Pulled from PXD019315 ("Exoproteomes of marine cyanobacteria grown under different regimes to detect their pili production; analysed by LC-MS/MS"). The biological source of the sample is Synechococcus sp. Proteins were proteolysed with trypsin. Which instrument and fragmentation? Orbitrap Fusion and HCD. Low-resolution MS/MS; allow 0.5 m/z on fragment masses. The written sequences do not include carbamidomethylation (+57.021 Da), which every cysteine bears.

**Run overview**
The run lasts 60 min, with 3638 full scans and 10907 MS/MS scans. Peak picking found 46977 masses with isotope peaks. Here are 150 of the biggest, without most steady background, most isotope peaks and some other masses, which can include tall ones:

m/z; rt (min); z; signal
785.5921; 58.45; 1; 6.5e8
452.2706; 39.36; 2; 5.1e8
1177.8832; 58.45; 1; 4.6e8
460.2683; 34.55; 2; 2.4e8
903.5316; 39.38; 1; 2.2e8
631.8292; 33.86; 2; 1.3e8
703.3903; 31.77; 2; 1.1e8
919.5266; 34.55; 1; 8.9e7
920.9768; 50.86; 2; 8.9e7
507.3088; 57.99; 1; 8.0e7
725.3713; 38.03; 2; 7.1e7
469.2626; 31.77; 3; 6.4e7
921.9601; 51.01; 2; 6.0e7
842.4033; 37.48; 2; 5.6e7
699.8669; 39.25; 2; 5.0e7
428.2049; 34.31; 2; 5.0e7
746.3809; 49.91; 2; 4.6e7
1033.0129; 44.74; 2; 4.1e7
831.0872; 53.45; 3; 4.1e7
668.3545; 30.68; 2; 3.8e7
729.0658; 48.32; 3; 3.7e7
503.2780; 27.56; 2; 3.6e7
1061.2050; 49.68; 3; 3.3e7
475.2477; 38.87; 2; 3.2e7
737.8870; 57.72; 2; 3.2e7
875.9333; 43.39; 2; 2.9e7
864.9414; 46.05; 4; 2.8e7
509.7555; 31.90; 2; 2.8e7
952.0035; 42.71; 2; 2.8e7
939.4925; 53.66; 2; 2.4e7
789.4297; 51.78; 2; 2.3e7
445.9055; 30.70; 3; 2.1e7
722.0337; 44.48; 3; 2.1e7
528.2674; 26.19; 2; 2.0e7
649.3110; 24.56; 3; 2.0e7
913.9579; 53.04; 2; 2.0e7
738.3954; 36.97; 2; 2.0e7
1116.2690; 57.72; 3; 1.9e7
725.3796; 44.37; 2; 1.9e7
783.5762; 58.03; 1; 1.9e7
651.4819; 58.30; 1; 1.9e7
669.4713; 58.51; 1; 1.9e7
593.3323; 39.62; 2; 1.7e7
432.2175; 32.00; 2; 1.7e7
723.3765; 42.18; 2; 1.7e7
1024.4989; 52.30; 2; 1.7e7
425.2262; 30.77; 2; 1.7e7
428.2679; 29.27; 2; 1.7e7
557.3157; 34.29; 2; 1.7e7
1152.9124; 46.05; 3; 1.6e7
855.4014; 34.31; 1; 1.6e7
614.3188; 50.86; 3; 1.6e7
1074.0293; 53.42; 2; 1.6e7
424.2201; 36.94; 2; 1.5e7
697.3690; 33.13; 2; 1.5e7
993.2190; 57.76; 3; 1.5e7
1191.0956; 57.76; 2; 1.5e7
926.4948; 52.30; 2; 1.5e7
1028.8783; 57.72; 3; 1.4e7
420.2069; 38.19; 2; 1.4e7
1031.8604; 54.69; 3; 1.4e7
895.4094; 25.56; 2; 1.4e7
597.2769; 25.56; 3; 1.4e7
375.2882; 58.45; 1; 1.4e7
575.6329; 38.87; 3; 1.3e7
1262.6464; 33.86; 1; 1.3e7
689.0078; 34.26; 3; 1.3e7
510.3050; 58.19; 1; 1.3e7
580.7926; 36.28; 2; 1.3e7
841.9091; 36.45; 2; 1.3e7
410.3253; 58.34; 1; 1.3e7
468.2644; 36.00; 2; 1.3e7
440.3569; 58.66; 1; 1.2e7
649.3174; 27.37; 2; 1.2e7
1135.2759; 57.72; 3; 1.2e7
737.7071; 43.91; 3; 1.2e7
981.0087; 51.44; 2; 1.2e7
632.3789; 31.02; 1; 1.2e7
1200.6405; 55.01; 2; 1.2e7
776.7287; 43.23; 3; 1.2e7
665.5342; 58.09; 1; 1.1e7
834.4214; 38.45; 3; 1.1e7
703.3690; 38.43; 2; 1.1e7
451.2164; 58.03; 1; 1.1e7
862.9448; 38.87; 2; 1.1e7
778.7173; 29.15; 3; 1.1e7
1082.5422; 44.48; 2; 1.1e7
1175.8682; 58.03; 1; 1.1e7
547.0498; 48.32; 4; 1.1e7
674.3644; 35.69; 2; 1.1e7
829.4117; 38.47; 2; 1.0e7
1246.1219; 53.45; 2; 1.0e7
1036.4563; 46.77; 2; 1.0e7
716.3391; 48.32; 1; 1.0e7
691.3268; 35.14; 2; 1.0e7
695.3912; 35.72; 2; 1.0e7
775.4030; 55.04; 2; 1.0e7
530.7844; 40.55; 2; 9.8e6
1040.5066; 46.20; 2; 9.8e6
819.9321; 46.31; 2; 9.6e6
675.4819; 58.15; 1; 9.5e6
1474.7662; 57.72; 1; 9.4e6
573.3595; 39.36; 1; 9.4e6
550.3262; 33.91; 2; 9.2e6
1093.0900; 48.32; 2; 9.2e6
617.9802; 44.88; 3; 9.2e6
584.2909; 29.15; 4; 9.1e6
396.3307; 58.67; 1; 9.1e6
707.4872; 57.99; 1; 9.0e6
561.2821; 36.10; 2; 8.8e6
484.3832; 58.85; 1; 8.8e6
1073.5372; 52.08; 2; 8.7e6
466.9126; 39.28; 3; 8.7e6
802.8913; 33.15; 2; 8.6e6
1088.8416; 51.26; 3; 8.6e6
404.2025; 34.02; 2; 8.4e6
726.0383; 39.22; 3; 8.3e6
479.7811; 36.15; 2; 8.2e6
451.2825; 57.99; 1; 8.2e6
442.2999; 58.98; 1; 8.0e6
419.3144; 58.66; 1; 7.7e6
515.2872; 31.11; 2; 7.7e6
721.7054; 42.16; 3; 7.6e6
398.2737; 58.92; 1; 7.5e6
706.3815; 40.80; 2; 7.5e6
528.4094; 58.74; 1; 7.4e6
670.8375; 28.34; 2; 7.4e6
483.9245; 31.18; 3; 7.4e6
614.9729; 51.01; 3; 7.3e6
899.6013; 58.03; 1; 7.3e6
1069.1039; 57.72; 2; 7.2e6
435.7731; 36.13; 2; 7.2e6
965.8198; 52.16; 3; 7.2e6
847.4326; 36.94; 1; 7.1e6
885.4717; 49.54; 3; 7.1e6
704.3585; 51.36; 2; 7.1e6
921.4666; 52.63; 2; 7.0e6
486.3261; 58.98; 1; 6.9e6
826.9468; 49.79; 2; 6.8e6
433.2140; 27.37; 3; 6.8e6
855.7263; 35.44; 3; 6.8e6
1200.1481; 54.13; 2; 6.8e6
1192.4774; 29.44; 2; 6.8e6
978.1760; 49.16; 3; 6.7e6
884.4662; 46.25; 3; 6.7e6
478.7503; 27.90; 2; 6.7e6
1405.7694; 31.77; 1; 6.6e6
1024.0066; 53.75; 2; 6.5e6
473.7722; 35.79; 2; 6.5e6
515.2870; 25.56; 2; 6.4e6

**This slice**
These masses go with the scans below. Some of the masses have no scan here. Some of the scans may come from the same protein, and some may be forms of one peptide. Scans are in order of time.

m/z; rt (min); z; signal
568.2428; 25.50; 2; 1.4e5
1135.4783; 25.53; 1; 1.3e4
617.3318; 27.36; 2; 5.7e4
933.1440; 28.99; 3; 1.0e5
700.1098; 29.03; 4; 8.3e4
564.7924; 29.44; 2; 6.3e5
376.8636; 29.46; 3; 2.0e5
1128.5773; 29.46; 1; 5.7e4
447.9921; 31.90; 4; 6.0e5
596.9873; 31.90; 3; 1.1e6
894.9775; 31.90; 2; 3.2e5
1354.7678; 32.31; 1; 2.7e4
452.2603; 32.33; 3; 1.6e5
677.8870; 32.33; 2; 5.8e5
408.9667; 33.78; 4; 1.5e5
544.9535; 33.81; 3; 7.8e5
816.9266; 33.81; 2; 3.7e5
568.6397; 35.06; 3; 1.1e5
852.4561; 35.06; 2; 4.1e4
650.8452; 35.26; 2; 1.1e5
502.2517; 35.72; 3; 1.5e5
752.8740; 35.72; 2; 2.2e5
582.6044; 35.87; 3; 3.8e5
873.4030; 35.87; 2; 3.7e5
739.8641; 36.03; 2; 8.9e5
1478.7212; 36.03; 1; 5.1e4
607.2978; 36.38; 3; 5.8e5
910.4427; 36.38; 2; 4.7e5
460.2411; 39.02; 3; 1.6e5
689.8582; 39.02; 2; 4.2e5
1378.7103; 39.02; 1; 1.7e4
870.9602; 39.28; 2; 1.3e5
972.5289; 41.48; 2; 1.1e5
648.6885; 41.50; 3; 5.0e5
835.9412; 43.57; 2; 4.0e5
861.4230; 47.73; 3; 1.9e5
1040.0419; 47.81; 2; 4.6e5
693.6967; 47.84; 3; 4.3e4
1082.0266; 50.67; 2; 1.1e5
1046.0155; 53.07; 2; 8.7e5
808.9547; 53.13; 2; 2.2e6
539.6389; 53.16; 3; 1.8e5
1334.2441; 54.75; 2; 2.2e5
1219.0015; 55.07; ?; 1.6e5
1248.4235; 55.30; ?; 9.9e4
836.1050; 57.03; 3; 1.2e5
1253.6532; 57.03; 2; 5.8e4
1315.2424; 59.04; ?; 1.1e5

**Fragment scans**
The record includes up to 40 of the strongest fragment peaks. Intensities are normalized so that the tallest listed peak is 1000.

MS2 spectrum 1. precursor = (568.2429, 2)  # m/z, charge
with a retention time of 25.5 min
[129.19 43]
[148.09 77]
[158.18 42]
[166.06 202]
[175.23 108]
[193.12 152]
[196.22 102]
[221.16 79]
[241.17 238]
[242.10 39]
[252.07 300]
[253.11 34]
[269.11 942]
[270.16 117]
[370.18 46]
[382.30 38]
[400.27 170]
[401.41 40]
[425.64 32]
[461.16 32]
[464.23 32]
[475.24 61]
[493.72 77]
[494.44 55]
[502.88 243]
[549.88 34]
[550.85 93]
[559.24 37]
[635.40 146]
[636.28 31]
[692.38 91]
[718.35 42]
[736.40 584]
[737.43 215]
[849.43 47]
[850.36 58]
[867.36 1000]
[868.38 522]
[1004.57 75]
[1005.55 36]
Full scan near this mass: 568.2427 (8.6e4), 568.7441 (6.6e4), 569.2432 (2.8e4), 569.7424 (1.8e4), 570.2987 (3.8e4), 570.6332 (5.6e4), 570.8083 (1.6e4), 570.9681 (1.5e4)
Peaks accounted for: y1 at 175.23, y4 at 475.24, y5 at 635.40, y6 at 736.40, y7 at 867.36, y8 at 1004.57, y8^2+ at 502.88, b2 at 269.11, b3 at 400.27, y1-17 at 158.18, y6-18 at 718.35, y7-18 at 849.43, y7-17 at 850.36, b3-18 at 382.30, a2 at 241.17, p-18^2+ at 559.24, b3 isotope at 401.41, y5 isotope at 636.28, y6 isotope at 737.43, y7 isotope at 868.38, y8 isotope at 1005.55
Best hit: MHMTCAQTR - 99%

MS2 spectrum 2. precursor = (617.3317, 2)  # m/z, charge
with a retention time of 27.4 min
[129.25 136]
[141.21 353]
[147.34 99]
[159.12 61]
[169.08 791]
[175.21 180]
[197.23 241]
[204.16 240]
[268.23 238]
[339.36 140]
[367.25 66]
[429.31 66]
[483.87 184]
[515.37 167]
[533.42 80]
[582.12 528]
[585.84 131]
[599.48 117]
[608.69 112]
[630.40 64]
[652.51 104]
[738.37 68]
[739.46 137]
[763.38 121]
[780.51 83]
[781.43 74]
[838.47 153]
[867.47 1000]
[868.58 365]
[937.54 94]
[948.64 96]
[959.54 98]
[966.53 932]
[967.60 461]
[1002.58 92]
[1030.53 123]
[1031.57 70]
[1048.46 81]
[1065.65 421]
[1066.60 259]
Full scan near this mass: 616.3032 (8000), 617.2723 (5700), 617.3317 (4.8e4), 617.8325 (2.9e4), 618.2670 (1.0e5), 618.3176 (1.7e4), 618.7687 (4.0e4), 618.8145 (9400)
Peaks accounted for: y2 at 204.16, y5 at 652.51, y6 at 780.51, y7 at 867.47, y8 at 966.53, y8^2+ at 483.87, y9 at 1065.65, y9^2+ at 533.42, y10^2+ at 582.12, b2 at 169.08, b3 at 268.23, b4 at 367.25, b7 at 738.37, b9 at 1030.53, y6-17 at 763.38, a2 at 141.21, a4 at 339.36, a9 at 1002.58, p-18^2+ at 608.69, y7 isotope at 868.58, y8 isotope at 967.60, b9 isotope at 1031.57, y9 isotope at 1066.60
Best hit: APVVSQRYEGK - 99%

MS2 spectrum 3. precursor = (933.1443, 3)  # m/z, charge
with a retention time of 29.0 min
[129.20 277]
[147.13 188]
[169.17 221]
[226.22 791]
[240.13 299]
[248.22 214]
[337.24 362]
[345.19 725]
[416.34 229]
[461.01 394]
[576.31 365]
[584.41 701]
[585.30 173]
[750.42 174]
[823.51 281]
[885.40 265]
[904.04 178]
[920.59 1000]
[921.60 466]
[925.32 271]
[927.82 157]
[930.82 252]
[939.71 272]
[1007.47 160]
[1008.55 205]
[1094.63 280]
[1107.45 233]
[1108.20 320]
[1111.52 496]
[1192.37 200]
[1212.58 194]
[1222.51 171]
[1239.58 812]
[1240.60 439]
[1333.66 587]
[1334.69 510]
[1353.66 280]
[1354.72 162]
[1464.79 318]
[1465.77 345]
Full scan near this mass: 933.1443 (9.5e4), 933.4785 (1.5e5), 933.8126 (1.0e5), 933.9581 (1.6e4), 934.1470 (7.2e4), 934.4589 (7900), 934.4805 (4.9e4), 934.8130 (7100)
Peaks accounted for: y1 at 147.13, y2 at 248.22, y3 at 345.19, y4 at 416.34, y6 at 584.41, y9 at 823.51, y10 at 920.59, y10^2+ at 461.01, y11 at 1007.47, y12 at 1094.63, y15 at 1333.66, b2 at 129.20, b10 at 885.40, b12 at 1111.52, b13 at 1239.58, b15 at 1464.79, b20^2+ at 939.71, b24^2+ at 1107.45, b13-17 at 1222.51, b20-18^2+ or b20-17^2+ at 930.82, y6 isotope at 585.30, y10 isotope at 921.60, b13 isotope at 1240.60, y15 isotope at 1334.69, b15 isotope at 1465.77
Best hit: AGSGSNSPARPEQPKPAASSPPAAPAAPTK - 90%

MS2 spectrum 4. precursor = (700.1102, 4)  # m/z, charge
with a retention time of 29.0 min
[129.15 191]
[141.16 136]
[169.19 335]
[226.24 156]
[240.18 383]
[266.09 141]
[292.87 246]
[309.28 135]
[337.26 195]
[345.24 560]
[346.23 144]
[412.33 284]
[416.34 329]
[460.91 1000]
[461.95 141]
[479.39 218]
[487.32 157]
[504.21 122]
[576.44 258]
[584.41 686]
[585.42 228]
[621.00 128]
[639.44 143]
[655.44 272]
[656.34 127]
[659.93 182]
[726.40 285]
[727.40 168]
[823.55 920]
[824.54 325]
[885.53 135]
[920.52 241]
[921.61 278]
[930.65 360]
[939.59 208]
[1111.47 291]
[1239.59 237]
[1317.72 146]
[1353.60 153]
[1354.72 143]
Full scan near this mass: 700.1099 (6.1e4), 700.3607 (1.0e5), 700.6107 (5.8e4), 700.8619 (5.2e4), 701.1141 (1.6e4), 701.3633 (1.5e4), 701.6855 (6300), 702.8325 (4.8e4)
The same neutral mass as scan 3, at another charge and at about the same time. Shared peaks include that scan's b13, b20^2+, y3, y4, y6, y9, y10 and y10^2+.
Peaks accounted for: y3 at 345.24, y4 at 416.34, y5 at 487.32, y6 at 584.41, y6^2+ at 292.87, y7 at 655.44, y8 at 726.40, y9 at 823.55, y9^2+ at 412.33, y10 at 920.52, y10^2+ at 460.91, b2 at 129.15, b10 at 885.53, b12 at 1111.47, b13 at 1239.59, b20^2+ at 939.59, b20-18^2+ at 930.65, y6 isotope at 585.42, y7 isotope at 656.34, y8 isotope at 727.40, y9 isotope at 824.54
Best hit: AGSGSNSPARPEQPKPAASSPPAAPAAPTK - 90%

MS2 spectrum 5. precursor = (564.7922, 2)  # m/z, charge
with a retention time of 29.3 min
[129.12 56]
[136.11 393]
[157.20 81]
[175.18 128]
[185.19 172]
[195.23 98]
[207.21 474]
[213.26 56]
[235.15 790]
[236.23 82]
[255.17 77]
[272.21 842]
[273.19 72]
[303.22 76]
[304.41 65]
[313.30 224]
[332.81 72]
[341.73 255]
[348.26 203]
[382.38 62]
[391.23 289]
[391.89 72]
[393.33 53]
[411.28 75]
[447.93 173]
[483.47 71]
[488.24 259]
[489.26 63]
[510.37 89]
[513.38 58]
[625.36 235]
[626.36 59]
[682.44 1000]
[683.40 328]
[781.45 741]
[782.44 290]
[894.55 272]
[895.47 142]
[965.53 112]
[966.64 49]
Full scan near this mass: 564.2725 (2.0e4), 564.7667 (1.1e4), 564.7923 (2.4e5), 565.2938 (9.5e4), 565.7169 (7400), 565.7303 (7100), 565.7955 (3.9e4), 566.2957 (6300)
Peaks accounted for: y1 at 175.18, y2 at 272.21, y4 at 488.24, y5 at 625.36, y5^2+ at 313.30, y6 at 682.44, y6^2+ at 341.73, y7 at 781.45, y7^2+ at 391.23, y8 at 894.55, y8^2+ at 447.93, y9 at 965.53, y9^2+ at 483.47, b2 at 235.15, b3 at 348.26, y1-18 at 157.20, y2-17 at 255.17, y6-18^2+ at 332.81, y7-18^2+ at 382.38, a2 at 207.21, y4 isotope at 489.26, y5 isotope at 626.36, y6 isotope at 683.40, y7 isotope at 782.44, y8 isotope at 895.47, y9 isotope at 966.64
Best hit: YAIVGHSEPR - 99%

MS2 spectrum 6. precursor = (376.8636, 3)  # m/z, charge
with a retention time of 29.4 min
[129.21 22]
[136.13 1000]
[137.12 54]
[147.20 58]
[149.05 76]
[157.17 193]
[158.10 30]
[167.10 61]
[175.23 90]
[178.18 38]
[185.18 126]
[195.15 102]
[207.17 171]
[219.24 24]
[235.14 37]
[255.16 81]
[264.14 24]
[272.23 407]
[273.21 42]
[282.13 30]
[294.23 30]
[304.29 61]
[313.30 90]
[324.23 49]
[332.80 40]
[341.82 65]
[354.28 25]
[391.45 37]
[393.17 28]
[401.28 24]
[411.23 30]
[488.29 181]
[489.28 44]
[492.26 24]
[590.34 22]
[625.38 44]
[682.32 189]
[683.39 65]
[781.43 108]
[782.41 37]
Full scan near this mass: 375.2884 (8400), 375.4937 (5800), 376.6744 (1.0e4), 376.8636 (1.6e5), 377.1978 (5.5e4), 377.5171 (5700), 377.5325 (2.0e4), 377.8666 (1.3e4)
The same neutral mass as scan 5, at another charge and at about the same time. Recurring here: that scan's y2, y4, y5, y5^2+, y6, y6^2+, y7 and y7^2+.
Peaks accounted for: y1 at 175.23, y2 at 272.23, y3 at 401.28, y4 at 488.29, y5 at 625.38, y5^2+ at 313.30, y6 at 682.32, y6^2+ at 341.82, y7 at 781.43, y7^2+ at 391.45, b2 at 235.14, y1-18 at 157.17, y2-17 at 255.16, a2 at 207.17, imm. Y at 136.13, y4 isotope at 489.28, y6 isotope at 683.39, y7 isotope at 782.41
Best hit: YAIVGHSEPR - 99%

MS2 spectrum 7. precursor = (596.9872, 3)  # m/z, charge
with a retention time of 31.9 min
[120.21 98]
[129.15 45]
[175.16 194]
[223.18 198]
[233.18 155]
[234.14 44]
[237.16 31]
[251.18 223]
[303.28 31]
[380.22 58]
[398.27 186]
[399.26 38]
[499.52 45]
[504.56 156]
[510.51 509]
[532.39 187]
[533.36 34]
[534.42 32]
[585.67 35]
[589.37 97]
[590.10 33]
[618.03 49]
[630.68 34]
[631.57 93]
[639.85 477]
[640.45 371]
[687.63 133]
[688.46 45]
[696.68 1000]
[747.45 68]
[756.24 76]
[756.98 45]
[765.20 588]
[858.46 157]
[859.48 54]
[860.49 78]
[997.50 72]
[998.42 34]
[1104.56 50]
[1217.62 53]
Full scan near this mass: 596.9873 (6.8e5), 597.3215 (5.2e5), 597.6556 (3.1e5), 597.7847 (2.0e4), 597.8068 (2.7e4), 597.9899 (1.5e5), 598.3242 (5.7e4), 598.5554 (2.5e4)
Peaks accounted for: y1 at 175.16, y2 at 303.28, y5 at 532.39, y8 at 858.46, y10^2+ at 589.37, y11^2+ at 639.85, y12^2+ at 696.68, y13^2+ at 765.20, y13^3+ at 510.51, b3 at 398.27, y9-17 at 997.50, y12-18^2+ at 687.63, y13-18^3+ at 504.56, b3-18 at 380.22, a2 at 233.18, a6 at 747.45, imm. F at 120.21, b3 isotope at 399.26, y5 isotope at 533.36, y8 isotope at 859.48, y9-17 isotope at 998.42
Best hit: FIHLTYRPNDAASKR - 99%

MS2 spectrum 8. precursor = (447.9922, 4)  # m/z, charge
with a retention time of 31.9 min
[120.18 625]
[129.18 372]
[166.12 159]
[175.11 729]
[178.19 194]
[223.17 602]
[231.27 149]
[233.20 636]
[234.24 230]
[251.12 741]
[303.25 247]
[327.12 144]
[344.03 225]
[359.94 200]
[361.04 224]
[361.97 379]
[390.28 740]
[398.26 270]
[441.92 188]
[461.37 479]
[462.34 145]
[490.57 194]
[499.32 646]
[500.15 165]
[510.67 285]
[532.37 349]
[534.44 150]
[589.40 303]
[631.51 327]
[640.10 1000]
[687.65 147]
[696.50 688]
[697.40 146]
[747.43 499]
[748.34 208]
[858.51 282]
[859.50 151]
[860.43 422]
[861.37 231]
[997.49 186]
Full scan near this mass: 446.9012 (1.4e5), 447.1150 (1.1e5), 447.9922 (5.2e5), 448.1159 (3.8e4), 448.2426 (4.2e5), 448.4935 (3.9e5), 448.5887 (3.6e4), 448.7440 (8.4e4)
Same neutral mass as scan 7, in a different charge state and at about the same time. Recurring here: scan 7's y1, y2, y5, y8, y10^2+, y11^2+, y12^2+ and y13^3+.
Peaks accounted for: y1 at 175.11, y2 at 303.25, y3 at 390.28, y4 at 461.37, y4^2+ at 231.27, y5 at 532.37, y8 at 858.51, y10^2+ at 589.40, y11^2+ at 640.10, y12^2+ at 696.50, y13^3+ at 510.67, b3 at 398.26, y12-18^2+ at 687.65, a2 at 233.20, imm. F at 120.18, y4 isotope at 462.34, y8 isotope at 859.50
Best hit: FIHLTYRPNDAASKR - 99%

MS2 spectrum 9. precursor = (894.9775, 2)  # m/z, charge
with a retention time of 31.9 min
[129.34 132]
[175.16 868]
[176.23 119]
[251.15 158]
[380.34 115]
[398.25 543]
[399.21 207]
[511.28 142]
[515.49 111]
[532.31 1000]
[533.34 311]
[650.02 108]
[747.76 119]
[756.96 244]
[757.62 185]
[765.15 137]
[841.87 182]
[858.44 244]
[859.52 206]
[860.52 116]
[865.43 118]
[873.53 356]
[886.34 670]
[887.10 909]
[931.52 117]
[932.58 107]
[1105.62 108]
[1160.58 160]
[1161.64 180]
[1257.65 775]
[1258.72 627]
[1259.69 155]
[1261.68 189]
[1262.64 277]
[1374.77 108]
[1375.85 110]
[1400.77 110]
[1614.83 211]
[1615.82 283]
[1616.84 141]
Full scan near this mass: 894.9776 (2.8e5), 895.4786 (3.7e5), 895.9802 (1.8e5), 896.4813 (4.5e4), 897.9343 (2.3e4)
The same neutral mass as scan 7, in a different charge state and at about the same time. Shared peaks include scan 7's b3, y1, y5, y8 and y13^2+.
Peaks accounted for: y1 at 175.16, y5 at 532.31, y8 at 858.44, y13^2+ at 765.15, b3 at 398.25, b4 at 511.28, b7 at 931.52, b10 at 1257.65, b14 at 1614.83, y10-17 at 1160.58, y11-17 at 1261.68, y12-17 at 1374.77, b3-18 at 380.34, p-18^2+ at 886.34, b3 isotope at 399.21, y5 isotope at 533.34, b10 isotope at 1258.72, y12-17 isotope at 1375.85
Best hit: FIHLTYRPNDAASKR - 90%

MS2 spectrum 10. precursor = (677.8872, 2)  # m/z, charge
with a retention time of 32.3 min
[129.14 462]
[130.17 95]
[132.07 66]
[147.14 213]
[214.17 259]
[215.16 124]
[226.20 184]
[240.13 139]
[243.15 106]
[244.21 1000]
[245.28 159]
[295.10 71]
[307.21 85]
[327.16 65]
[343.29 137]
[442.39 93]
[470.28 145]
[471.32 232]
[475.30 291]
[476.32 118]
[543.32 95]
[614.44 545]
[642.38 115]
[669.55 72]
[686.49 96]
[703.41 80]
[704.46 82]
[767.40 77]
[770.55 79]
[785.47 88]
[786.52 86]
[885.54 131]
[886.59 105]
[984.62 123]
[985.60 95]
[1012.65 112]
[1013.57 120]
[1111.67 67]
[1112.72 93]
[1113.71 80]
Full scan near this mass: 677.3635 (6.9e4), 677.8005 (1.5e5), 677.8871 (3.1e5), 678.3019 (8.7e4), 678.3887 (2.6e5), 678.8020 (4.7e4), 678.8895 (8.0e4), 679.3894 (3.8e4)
Peaks accounted for: y1 at 147.14, y2 at 244.21, y3 at 343.29, y5 at 471.32, y8 at 770.55, y9 at 885.54, y10 at 984.62, y11 at 1112.72, b3 at 243.15, b5 at 470.28, b7 at 686.49, b8 at 785.47, b11 at 1012.65, b12 at 1111.67, y1-18 at 129.14, b8-18 at 767.40, a5 at 442.39, y2-18 or b3-17 at 226.20, y10 isotope at 985.60, y11 isotope at 1113.71
Best hit: GGQKVDTVVGAVPK - 99%

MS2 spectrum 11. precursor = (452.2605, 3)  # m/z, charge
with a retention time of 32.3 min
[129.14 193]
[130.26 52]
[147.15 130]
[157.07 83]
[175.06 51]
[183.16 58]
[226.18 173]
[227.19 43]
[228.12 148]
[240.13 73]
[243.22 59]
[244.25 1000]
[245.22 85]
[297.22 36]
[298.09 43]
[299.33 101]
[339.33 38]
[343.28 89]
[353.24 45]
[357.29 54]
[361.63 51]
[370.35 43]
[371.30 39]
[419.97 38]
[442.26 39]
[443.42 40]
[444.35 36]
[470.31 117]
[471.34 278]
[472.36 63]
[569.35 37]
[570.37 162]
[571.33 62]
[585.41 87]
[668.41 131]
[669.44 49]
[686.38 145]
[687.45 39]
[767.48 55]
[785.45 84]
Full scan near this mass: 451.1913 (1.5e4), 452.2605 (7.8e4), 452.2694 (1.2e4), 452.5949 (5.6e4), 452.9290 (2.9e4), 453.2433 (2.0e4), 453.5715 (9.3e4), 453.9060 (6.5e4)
The same neutral mass as scan 10, in a different charge state and at about the same time. Recurring here: scan 10's b3, b5, b7, b8, y1, y2, y3 and y5.
Peaks accounted for: y1 at 147.15, y2 at 244.25, y3 at 343.28, y5 at 471.34, y6 at 570.37, b3 at 243.22, b5 at 470.31, b6 at 585.41, b7 at 686.38, b8 at 785.45, y1-18 at 129.14, b4-18 at 353.24, b7-18 at 668.41, b8-18 at 767.48, y2-18 or b3-17 at 226.18, y5 isotope at 472.36, y6 isotope at 571.33, b7 isotope at 687.45
Best hit: GGQKVDTVVGAVPK - 99%

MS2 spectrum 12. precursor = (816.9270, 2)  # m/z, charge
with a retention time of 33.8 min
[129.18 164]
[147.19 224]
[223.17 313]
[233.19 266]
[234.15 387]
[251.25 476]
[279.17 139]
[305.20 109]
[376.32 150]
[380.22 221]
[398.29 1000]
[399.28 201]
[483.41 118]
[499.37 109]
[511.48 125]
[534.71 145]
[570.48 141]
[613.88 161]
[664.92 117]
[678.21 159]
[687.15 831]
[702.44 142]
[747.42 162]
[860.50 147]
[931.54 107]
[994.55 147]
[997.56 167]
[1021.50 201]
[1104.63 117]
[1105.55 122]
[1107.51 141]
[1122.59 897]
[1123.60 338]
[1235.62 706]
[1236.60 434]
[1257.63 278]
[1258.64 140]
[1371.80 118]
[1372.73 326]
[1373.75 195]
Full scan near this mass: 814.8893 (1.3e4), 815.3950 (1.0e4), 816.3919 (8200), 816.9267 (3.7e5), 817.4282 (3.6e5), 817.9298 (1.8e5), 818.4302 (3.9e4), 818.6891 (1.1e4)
Compared with scan 8, the neutral mass is about 156.10 Da lighter. Recurring here: that scan's b3. Moved by the same mass: that scan's y2 to 147.19 (y1 here), y3 to 234.15 (y2 here), y4 to 305.20 (y3 here), y5 to 376.32 (y4 here), y8 to 702.44 (y7 here).
Peaks accounted for: y1 at 147.19, y2 at 234.15, y3 at 305.20, y4 at 376.32, y7 at 702.44, y9 at 1021.50, y10 at 1122.59, y11 at 1235.62, y12 at 1372.73, y12^2+ at 687.15, b3 at 398.29, b7 at 931.54, b10 at 1257.63, b11^2+ at 664.92, y1-18 at 129.18, y10-18 at 1104.63, y10-17 at 1105.55, b3-18 at 380.22, a2 at 233.19, a4 at 483.41, a6 at 747.42, b4 or y9^2+ at 511.48, b3 isotope at 399.28, y10 isotope at 1123.60, y11 isotope at 1236.60, b10 isotope at 1258.64, y12 isotope at 1373.75
Best hit: FIHLTYRPNDAASK - 99%

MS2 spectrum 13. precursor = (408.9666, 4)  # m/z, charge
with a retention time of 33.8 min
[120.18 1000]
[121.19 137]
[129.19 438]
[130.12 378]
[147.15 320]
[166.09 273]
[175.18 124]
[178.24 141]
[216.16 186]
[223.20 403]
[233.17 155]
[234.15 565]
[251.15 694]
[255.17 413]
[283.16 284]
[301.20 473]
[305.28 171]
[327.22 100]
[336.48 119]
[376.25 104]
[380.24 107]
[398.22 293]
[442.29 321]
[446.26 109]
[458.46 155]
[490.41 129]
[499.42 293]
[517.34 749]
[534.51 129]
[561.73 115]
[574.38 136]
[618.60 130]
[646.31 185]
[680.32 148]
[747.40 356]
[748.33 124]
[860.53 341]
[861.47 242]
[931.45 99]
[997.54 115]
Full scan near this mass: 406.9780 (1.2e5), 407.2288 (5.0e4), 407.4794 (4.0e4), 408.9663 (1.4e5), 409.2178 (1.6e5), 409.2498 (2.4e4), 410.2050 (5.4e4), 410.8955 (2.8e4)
Same neutral mass as scan 12, in a different charge state and at about the same time. The peaks in common include that scan's b3, b7, y1, y2, y3 and y4.
Peaks accounted for: y1 at 147.15, y2 at 234.15, y3 at 305.28, y4 at 376.25, y10^2+ at 561.73, y11^2+ at 618.60, y12^3+ at 458.46, b3 at 398.22, b7 at 931.45, y1-18 at 129.19, y2-18 at 216.16, b3-18 at 380.24, a2 at 233.17, imm. F at 120.18
Best hit: FIHLTYRPNDAASK - 99%

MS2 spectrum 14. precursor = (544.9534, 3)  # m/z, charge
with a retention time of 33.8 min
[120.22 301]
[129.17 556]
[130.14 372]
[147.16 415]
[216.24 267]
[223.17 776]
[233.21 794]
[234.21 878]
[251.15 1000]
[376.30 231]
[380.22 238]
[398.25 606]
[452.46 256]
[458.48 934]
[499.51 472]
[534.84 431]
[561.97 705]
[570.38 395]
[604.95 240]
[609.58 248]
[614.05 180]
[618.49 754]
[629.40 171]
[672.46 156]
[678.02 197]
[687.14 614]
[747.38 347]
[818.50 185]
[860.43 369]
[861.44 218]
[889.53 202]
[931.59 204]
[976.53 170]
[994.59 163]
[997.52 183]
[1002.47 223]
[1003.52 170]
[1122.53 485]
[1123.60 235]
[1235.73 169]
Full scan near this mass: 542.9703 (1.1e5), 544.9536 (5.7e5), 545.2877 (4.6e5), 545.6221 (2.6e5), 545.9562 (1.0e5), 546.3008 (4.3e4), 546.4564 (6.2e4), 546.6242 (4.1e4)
The same neutral mass as scan 13, at another charge and at about the same time. Shared peaks include that scan's b3, b7, y1, y2, y4, y10^2+, y11^2+ and y12^3+.
Peaks accounted for: y1 at 147.16, y2 at 234.21, y4 at 376.30, y10 at 1122.53, y10^2+ at 561.97, y11 at 1235.73, y11^2+ at 618.49, y12^2+ at 687.14, y12^3+ at 458.48, b3 at 398.25, b7 at 931.59, b10^2+ at 629.40, y1-18 at 129.17, y2-18 at 216.24, y11-18^2+ at 609.58, y12-18^2+ at 678.02, b3-18 at 380.22, a2 at 233.21, imm. F at 120.22, y10 isotope at 1123.60
Best hit: FIHLTYRPNDAASK - 99%

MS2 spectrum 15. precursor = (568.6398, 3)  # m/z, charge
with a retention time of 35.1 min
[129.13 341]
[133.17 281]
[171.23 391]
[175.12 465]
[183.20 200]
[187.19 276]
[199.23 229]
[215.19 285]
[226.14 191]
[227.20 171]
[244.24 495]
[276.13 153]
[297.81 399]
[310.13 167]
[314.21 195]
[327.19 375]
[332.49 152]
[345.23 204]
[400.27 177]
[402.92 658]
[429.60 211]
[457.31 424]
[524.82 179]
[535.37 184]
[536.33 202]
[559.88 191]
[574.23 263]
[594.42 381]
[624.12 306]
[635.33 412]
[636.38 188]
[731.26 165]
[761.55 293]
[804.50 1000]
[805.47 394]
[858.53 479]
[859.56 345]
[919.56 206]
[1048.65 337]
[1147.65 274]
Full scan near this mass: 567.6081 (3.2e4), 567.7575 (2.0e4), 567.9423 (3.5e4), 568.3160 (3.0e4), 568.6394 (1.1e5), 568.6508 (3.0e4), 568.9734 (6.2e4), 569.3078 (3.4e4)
Peaks accounted for: y1 at 175.12, y3 at 400.27, y4 at 457.31, y5 at 594.42, y5^2+ at 297.81, y7 at 804.50, y7^2+ at 402.92, y8 at 919.56, y9 at 1048.65, y9^2+ at 524.82, y10 at 1147.65, y10^2+ at 574.23, y11^2+ at 624.12, y13^2+ at 731.26, b2 at 244.24, b3 at 345.23, b2-18 at 226.14, b3-18 at 327.19, y7 isotope at 805.47
Best hit: DQTIVVEDPIHGPKR - 99%

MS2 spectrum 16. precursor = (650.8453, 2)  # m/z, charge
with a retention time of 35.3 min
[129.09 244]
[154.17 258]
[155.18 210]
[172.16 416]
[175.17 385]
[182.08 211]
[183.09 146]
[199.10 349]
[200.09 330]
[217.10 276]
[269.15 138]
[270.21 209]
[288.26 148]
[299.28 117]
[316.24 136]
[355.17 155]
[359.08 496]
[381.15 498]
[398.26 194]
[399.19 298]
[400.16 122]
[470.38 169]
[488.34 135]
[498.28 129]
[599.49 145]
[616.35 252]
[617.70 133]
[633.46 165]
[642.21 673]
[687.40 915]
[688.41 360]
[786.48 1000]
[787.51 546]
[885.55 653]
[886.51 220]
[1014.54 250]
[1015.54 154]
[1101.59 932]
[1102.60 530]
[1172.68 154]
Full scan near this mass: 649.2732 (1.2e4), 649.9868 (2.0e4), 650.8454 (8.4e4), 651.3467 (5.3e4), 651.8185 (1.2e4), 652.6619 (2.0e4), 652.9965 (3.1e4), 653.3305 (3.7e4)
Peaks accounted for: y1 at 175.17, y2 at 288.26, y3 at 359.08, y4 at 488.34, y5 at 616.35, y6 at 687.40, y7 at 786.48, y8 at 885.55, y9 at 1014.54, y10 at 1101.59, y11 at 1172.68, y4-18 at 470.38, b2-18 at 182.08, b3-18 at 269.15, b4-18 at 398.26, b4-17 at 399.19, b5-17 at 498.28, a2 at 172.16, y2-18 or b3-17 at 270.21, p-18^2+ at 642.21, y6 isotope at 688.41, y7 isotope at 787.51, y8 isotope at 886.51, y9 isotope at 1015.54, y10 isotope at 1102.60
Best hit: QASEVVAQEALR - 99%

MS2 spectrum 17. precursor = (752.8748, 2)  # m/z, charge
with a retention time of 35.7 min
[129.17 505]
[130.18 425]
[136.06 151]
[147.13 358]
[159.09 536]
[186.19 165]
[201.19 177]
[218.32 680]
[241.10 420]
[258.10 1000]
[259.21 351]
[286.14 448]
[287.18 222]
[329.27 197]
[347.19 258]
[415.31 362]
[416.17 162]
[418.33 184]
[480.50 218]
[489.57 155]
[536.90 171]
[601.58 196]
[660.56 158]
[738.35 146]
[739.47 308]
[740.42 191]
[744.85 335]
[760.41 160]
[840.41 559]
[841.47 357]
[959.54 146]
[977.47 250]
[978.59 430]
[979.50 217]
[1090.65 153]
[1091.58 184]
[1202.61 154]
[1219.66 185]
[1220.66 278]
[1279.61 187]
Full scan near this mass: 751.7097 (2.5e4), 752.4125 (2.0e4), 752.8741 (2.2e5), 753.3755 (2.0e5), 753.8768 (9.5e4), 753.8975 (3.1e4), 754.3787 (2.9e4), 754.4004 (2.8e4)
Peaks accounted for: y1 at 147.13, y2 at 218.32, y3 at 347.19, y4 at 418.33, y7 at 739.47, y8 at 840.41, y9 at 977.47, y9^2+ at 489.57, y10 at 1090.65, y11 at 1219.66, b2 at 286.14, b3 at 415.31, y1-18 at 129.17, y2-17 at 201.19, y3-18 at 329.27, y9-18 at 959.54, y10-18^2+ at 536.90, y11-17 at 1202.61, a2 at 258.10, p-17^2+ at 744.85, imm. Y at 136.06, y7 isotope at 740.42, y8 isotope at 841.47
Best hit: WVELHTGTYAEAK - 99%

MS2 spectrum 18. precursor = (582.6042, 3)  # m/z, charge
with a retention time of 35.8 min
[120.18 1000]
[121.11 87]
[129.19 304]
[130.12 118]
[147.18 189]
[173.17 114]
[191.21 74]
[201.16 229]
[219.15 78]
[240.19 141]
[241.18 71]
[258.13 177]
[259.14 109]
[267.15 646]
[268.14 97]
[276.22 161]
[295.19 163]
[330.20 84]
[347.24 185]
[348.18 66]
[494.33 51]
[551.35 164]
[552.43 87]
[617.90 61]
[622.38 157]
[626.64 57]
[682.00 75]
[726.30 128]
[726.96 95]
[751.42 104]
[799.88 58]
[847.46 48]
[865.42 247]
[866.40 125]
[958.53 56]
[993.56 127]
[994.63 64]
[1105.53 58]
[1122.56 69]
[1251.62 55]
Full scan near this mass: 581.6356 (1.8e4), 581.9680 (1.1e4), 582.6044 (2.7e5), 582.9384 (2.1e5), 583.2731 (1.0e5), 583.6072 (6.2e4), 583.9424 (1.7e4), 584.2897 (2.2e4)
Peaks accounted for: y1 at 147.18, y2 at 276.22, y3 at 347.24, y4 at 494.33, y5 at 551.35, y6 at 622.38, y7 at 751.42, y8 at 865.42, y9 at 993.56, y10 at 1122.56, y11 at 1251.62, y13^2+ at 726.30, y14^2+ at 799.88, b2 at 295.19, y1-18 at 129.19, y2-18 at 258.13, y3-17 at 330.20, y8-18 at 847.46, y10-17 at 1105.53, y12-18^2+ at 682.00, a2 at 267.15, imm. F at 120.18, y8 isotope at 866.40, y9 isotope at 994.63
Best hit: FFAEEEKNEAGFAEK - 99%

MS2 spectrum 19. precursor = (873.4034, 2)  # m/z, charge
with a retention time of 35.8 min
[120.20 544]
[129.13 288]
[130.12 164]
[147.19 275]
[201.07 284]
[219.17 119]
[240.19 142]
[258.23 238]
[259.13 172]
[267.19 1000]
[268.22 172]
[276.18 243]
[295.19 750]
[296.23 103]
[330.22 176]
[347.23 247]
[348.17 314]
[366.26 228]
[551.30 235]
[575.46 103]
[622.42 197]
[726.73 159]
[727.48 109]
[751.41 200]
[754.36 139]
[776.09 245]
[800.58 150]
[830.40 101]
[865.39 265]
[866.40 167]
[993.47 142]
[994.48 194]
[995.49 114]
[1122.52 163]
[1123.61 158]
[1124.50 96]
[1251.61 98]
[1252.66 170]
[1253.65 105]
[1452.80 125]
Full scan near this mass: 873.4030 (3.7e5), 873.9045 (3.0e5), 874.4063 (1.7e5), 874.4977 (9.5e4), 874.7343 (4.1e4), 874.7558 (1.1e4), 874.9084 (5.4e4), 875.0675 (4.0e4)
Same neutral mass as scan 18, at another charge and at about the same time. Shared peaks include scan 18's y3, y5, y6, y7, y8, y9, y10 and y11.
Peaks accounted for: y1 at 147.19, y2 at 276.18, y3 at 347.23, y5 at 551.30, y6 at 622.42, y7 at 751.41, y8 at 865.39, y9 at 993.47, y10 at 1122.52, y11 at 1251.61, b2 at 295.19, b3 at 366.26, b11 at 1252.66, y1-18 at 129.13, y2-18 at 258.23, y3-17 at 330.22, b3-18 at 348.17, a2 at 267.19, y8 isotope at 866.40, b11 isotope at 1253.65
Best hit: FFAEEEKNEAGFAEK - 99%

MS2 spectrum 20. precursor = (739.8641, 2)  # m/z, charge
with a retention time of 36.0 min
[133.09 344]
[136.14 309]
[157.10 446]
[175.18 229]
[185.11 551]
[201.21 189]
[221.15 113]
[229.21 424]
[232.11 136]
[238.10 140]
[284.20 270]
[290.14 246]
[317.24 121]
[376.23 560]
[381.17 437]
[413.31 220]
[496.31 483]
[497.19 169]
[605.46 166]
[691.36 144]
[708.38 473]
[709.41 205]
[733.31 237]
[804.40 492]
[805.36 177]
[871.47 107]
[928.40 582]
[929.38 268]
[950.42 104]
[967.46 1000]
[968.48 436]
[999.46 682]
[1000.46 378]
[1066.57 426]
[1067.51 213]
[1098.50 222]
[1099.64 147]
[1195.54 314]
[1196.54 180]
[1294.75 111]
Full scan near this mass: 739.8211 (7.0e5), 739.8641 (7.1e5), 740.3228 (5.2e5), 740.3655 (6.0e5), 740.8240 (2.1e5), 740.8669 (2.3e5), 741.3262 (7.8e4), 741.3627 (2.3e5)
Peaks accounted for: y1 at 175.18, y4 at 376.23, y6 at 605.46, y7 at 733.31, y8 at 804.40, y9 at 967.46, y10 at 1066.57, y11 at 1195.54, y12 at 1294.75, b2 at 185.11, b3 at 284.20, b4 at 413.31, y9-17 at 950.42, a2 or y1-18 at 157.10, imm. Y at 136.14, y8 isotope at 805.36, y9 isotope at 968.48, y10 isotope at 1067.51, y11 isotope at 1196.54
Best hit: AIVEVYAQNDGGSR - 99%

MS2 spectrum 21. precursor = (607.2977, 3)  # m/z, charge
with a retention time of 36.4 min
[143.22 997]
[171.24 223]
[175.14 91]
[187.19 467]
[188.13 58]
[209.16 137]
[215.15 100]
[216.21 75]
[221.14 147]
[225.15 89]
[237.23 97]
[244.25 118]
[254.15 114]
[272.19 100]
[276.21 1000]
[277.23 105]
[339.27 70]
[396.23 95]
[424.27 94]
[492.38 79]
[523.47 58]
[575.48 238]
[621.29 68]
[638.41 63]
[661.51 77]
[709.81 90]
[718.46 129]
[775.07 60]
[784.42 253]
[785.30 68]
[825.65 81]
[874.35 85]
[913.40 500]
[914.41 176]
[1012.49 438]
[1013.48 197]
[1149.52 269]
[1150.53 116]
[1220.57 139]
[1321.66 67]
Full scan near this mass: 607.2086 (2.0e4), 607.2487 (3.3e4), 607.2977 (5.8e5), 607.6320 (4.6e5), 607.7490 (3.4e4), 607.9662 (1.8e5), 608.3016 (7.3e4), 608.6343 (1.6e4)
Peaks accounted for: y1 at 175.14, y2 at 276.21, y4 at 492.38, y5 at 621.29, y6 at 784.42, y7 at 913.40, y8 at 1012.49, y9 at 1149.52, y9^2+ at 575.48, y10 at 1220.57, y11 at 1321.66, y11^2+ at 661.51, y12^2+ at 718.46, y13^2+ at 775.07, y14^2+ at 825.65, b2 at 171.24, b3 at 272.19, b3-18 at 254.15, a2 at 143.22, a3 at 244.25, y12-17^2+ or y12-18^2+ at 709.81, y6 isotope at 785.30, y7 isotope at 914.41, y8 isotope at 1013.48, y9 isotope at 1150.53
Best hit: GITINTAHVEYETDTR - 99%

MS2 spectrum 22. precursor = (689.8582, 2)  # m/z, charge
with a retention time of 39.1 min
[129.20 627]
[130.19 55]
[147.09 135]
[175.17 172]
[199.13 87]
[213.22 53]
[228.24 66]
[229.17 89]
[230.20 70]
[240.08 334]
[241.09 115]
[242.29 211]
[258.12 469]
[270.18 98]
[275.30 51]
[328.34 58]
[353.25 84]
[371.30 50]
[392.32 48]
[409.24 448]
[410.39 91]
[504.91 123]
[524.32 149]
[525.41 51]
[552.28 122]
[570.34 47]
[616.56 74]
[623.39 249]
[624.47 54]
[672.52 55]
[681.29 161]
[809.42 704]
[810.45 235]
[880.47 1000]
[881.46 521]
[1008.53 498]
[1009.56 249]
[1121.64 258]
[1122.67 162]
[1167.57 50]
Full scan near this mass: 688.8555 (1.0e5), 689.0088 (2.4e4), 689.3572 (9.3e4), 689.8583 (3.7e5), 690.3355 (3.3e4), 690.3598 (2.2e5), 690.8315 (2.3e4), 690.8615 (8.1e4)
Peaks accounted for: y1 at 175.17, y3 at 409.24, y4 at 524.32, y5 at 623.39, y6 at 809.42, y7 at 880.47, y8 at 1008.53, y8^2+ at 504.91, y9 at 1121.64, b2 at 258.12, b3 at 371.30, b5 at 570.34, y2-18 at 228.24, y2-17 at 229.17, y3-17 at 392.32, y10-18^2+ at 616.56, b2-18 at 240.08, b3-18 at 353.25, b5-18 or y9-18^2+ at 552.28, y3 isotope at 410.39, y4 isotope at 525.41, y5 isotope at 624.47, y6 isotope at 810.45, y7 isotope at 881.46, y8 isotope at 1009.56, y9 isotope at 1122.67
Best hit: EQLKAWVDYAR - 99%

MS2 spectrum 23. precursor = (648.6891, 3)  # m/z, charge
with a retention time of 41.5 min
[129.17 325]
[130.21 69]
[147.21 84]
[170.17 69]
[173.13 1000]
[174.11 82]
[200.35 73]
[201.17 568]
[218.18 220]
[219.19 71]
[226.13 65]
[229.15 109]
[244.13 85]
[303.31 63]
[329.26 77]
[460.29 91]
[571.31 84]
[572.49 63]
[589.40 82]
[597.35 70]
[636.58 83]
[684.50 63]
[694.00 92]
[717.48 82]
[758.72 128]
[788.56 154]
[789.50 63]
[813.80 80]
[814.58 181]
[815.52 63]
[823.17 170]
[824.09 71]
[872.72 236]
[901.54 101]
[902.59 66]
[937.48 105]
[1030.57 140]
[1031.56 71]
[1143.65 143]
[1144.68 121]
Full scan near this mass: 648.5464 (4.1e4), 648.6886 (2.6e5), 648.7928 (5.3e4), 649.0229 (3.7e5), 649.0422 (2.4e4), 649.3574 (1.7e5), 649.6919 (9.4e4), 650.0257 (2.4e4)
Peaks accounted for: y1 at 147.21, y2 at 218.18, y4 at 460.29, y5 at 589.40, y6 at 717.48, y7 at 788.56, y8 at 901.54, y9 at 1030.57, y10 at 1143.65, y11^2+ at 636.58, y12^2+ at 694.00, y13^2+ at 758.72, y14^2+ at 823.17, y15^2+ at 872.72, b2 at 201.17, y1-18 at 129.17, y3-18 at 329.26, y5-18 at 571.31, a2 at 173.13, y7 isotope at 789.50, y8 isotope at 902.59, y9 isotope at 1031.56, y10 isotope at 1144.68
Best hit: SLVEEDKLELAKELEAK - 99%

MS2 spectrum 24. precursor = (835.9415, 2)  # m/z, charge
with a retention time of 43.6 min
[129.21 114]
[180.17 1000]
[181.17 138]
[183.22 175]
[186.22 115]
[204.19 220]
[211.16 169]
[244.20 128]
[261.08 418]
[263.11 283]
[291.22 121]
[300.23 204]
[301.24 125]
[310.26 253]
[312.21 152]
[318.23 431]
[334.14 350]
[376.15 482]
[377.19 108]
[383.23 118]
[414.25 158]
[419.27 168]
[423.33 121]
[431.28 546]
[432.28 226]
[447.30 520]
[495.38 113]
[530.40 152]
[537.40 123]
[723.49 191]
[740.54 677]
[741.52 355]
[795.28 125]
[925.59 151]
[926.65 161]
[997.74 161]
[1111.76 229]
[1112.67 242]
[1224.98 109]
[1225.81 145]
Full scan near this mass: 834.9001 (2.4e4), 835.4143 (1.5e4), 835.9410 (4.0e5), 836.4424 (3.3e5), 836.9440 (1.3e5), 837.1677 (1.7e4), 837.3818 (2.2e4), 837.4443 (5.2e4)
Peaks accounted for: y2 at 204.19, y3 at 318.23, y4 at 431.28, y5 at 530.40, y7 at 740.54, y9 at 925.59, y11 at 1111.76, b2 at 261.08, b3 at 376.15, b4 at 447.30, y1-18 at 129.21, y2-18 at 186.22, y3-18 at 300.23, y4-17 at 414.25, y7-17 at 723.49, a4 at 419.27, b3 isotope at 377.19, y7 isotope at 741.52
Best hit: LM[Oxidation]DAIDAGQPLVLNGK - 99%

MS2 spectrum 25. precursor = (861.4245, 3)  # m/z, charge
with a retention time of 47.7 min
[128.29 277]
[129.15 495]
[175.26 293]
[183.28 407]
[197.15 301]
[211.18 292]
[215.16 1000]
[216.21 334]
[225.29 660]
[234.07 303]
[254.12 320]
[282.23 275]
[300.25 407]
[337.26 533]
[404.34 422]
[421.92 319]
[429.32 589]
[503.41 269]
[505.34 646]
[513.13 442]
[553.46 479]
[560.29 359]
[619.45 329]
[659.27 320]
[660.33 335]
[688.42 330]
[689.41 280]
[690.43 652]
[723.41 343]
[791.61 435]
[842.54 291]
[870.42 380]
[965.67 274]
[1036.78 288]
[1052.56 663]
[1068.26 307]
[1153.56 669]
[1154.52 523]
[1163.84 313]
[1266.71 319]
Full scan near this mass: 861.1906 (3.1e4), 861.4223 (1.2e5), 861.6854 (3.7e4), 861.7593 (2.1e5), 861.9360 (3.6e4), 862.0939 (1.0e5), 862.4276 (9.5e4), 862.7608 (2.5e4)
Peaks accounted for: y2 at 234.07, y4 at 404.34, y5 at 505.34, y6 at 619.45, y7 at 690.43, y8 at 791.61, y11 at 1052.56, y12 at 1153.56, y13 at 1266.71, b3 at 300.25, y1-18 at 129.15, b3-18 at 282.23, a2 at 215.16, y12 isotope at 1154.52
Best hit: ELGM[Oxidation]PIIM[Oxidation]HDFITGGFTANTGLSK - 90%

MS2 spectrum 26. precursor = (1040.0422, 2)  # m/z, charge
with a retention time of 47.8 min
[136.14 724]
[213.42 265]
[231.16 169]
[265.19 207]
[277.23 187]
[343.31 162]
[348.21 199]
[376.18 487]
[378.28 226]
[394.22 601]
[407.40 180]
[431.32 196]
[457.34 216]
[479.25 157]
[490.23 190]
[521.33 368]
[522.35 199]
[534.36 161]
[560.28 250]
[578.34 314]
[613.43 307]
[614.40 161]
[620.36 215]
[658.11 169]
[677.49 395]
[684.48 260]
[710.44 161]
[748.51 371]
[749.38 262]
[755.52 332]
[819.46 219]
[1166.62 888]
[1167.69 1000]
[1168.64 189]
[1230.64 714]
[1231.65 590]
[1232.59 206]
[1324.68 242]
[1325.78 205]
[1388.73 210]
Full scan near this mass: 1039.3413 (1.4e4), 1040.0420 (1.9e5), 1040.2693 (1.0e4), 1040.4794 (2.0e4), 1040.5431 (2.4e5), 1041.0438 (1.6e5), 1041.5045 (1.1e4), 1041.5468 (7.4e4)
Peaks accounted for: y3 at 407.40, y4 at 521.33, y5 at 620.36, y6 at 677.49, y8 at 819.46, y13 at 1230.64, y15 at 1388.73, b2 at 231.16, b3 at 394.22, b5 at 578.34, y2-17 at 277.23, b3-18 at 376.18, b4-17 at 490.23, b5-18 at 560.28, a4 at 479.25, y7 or b7 at 748.51, imm. Y at 136.14, y13 isotope at 1231.65
Best hit: ETYLALGTPGASVAAGVNLM[Oxidation]K - 99%

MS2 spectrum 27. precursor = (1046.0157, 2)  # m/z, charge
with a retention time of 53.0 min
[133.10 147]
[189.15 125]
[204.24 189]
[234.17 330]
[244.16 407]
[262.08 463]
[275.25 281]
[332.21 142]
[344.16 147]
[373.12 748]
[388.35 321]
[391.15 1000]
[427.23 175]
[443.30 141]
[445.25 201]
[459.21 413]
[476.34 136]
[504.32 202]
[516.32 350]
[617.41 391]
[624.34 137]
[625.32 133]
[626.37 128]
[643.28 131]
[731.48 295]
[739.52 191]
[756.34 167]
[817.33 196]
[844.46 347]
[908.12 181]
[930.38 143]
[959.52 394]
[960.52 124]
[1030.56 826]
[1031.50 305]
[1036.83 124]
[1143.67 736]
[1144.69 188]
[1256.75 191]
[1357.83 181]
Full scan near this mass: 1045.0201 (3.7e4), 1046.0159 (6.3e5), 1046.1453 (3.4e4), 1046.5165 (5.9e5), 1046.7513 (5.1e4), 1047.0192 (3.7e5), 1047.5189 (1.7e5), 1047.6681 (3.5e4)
Peaks accounted for: -
Best hit: no confident match

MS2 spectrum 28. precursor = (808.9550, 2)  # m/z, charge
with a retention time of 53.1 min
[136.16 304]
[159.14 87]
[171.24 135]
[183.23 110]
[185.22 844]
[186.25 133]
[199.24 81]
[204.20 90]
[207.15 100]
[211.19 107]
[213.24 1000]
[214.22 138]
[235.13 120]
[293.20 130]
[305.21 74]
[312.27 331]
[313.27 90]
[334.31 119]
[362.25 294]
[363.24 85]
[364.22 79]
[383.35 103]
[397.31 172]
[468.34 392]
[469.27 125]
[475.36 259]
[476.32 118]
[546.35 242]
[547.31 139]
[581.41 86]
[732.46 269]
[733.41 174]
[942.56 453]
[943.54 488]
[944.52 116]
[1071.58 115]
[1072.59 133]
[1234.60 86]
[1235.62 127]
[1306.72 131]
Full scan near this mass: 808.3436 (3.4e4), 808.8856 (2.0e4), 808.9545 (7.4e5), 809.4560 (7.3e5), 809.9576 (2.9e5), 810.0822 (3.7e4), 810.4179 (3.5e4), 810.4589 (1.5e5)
Peaks accounted for: y2 at 204.20, y3 at 305.21, y4 at 362.25, y5 at 475.36, y7 at 732.46, y9 at 942.56, y11 at 1234.60, b2 at 213.24, b3 at 312.27, b4 at 383.35, a2 at 185.22, y6 or b5 at 546.35, y10 or b9 at 1071.58, imm. Y at 136.16, imm. W at 159.14, y4 isotope at 363.24
Best hit: LVVAYEPIWAIGTGK - 99%

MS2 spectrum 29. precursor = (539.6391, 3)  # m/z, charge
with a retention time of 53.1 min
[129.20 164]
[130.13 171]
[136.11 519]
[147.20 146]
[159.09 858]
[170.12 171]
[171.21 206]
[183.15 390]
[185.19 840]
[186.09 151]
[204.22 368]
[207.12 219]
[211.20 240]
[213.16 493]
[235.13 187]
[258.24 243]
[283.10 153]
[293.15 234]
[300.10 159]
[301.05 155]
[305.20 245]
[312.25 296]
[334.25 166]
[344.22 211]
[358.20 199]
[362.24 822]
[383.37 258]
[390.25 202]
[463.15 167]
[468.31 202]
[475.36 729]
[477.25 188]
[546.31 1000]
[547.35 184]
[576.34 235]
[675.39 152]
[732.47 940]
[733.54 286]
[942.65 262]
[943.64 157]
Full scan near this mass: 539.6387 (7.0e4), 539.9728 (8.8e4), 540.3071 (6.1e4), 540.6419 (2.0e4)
Same neutral mass as scan 28, at another charge and at about the same time. Shared peaks include scan 28's b3, b4, y2, y3, y4, y5, y7 and y9.
Peaks accounted for: y1 at 147.20, y2 at 204.22, y3 at 305.20, y4 at 362.24, y5 at 475.36, y7 at 732.47, y9 at 942.65, b2 at 213.16, b3 at 312.25, b4 at 383.37, b6 at 675.39, y1-18 at 129.20, y1-17 at 130.13, y4-18 at 344.22, a2 at 185.19, y6 or b5 at 546.31, imm. Y at 136.11, imm. W at 159.09, y7 isotope at 733.54, y9 isotope at 943.64
Best hit: LVVAYEPIWAIGTGK - 99%

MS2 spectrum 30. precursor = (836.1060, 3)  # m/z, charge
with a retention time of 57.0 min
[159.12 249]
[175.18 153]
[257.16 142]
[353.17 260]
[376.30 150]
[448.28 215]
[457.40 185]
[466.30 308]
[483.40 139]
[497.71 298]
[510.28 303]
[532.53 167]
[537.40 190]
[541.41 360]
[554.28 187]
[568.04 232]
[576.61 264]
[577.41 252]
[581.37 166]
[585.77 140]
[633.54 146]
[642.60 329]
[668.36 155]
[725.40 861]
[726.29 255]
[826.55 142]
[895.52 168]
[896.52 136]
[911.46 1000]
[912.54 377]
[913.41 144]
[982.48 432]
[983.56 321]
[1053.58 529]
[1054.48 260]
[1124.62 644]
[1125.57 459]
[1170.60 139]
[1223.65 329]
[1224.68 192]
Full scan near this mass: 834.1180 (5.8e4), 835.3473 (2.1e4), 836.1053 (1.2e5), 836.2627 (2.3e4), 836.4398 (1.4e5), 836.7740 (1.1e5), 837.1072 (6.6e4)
Peaks accounted for: y1 at 175.18, y4 at 510.28, y5 at 581.37, y6 at 668.36, y7 at 725.40, y8 at 911.46, y9 at 982.48, y10 at 1053.58, y11 at 1124.62, y12 at 1223.65, b2 at 257.16, b4 at 483.40, b5 at 554.28, b8 at 826.55, b9^2+ at 457.40, b12 at 1170.60, b12^2+ at 585.77, b13^2+ at 642.60, b3-17 at 353.17, b4-17 at 466.30, b5-17 at 537.40, b9-18 at 895.52, b13-18^2+ at 633.54, imm. W at 159.12, y7 isotope at 726.29, y8 isotope at 912.54, y9 isotope at 983.56, y10 isotope at 1054.48, y12 isotope at 1224.68
Best hit: QQILASGQSVSALVAAAWGSASTFR - 99%

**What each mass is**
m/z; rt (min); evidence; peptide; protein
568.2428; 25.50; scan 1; MHMTCAQTR; -
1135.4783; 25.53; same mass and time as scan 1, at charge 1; MHMTCAQTR; -
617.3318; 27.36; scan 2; APVVSQRYEGK; -
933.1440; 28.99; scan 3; AGSGSNSPARPEQPKPAASSPPAAPAAPTK; -
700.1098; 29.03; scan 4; AGSGSNSPARPEQPKPAASSPPAAPAAPTK; -
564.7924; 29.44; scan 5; YAIVGHSEPR; -
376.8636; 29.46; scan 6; YAIVGHSEPR; -
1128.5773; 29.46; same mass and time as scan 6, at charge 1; YAIVGHSEPR; -
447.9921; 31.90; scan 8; FIHLTYRPNDAASKR; -
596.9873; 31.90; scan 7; FIHLTYRPNDAASKR; -
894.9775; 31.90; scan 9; FIHLTYRPNDAASKR; -
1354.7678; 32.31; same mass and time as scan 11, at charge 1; GGQKVDTVVGAVPK; trxA
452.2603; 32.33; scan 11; GGQKVDTVVGAVPK; trxA
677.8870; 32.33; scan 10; GGQKVDTVVGAVPK; trxA
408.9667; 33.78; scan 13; FIHLTYRPNDAASK; -
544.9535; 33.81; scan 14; FIHLTYRPNDAASK; -
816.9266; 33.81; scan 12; FIHLTYRPNDAASK; -
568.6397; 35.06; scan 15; DQTIVVEDPIHGPKR; -
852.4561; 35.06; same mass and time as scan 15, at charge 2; DQTIVVEDPIHGPKR; -
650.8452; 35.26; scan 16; QASEVVAQEALR; -
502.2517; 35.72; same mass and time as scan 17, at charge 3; WVELHTGTYAEAK; -
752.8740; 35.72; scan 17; WVELHTGTYAEAK; -
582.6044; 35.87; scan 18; FFAEEEKNEAGFAEK; -
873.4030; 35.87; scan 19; FFAEEEKNEAGFAEK; -
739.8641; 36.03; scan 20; AIVEVYAQNDGGSR; -
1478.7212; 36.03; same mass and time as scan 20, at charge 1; AIVEVYAQNDGGSR; -
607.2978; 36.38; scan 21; GITINTAHVEYETDTR; -
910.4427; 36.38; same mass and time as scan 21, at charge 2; GITINTAHVEYETDTR; -
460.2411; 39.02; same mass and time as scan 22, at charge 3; EQLKAWVDYAR; -
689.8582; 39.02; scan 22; EQLKAWVDYAR; -
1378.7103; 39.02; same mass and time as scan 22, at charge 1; EQLKAWVDYAR; -
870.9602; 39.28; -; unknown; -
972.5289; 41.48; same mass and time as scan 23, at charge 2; SLVEEDKLELAKELEAK; -
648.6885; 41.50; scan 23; SLVEEDKLELAKELEAK; -
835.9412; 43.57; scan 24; LM[Oxidation]DAIDAGQPLVLNGK; -
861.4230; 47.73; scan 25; ELGM[Oxidation]PIIM[Oxidation]HDFITGGFTANTGLSK; -
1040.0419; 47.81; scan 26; ETYLALGTPGASVAAGVNLM[Oxidation]K; -
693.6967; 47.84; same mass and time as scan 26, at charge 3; ETYLALGTPGASVAAGVNLM[Oxidation]K; -
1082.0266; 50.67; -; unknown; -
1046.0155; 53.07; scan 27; unknown; -
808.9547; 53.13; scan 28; LVVAYEPIWAIGTGK; -
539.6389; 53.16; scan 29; LVVAYEPIWAIGTGK; -
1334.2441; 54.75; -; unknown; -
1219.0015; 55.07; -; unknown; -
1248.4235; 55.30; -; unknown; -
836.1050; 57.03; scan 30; QQILASGQSVSALVAAAWGSASTFR; -
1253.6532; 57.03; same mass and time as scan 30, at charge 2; QQILASGQSVSALVAAAWGSASTFR; -
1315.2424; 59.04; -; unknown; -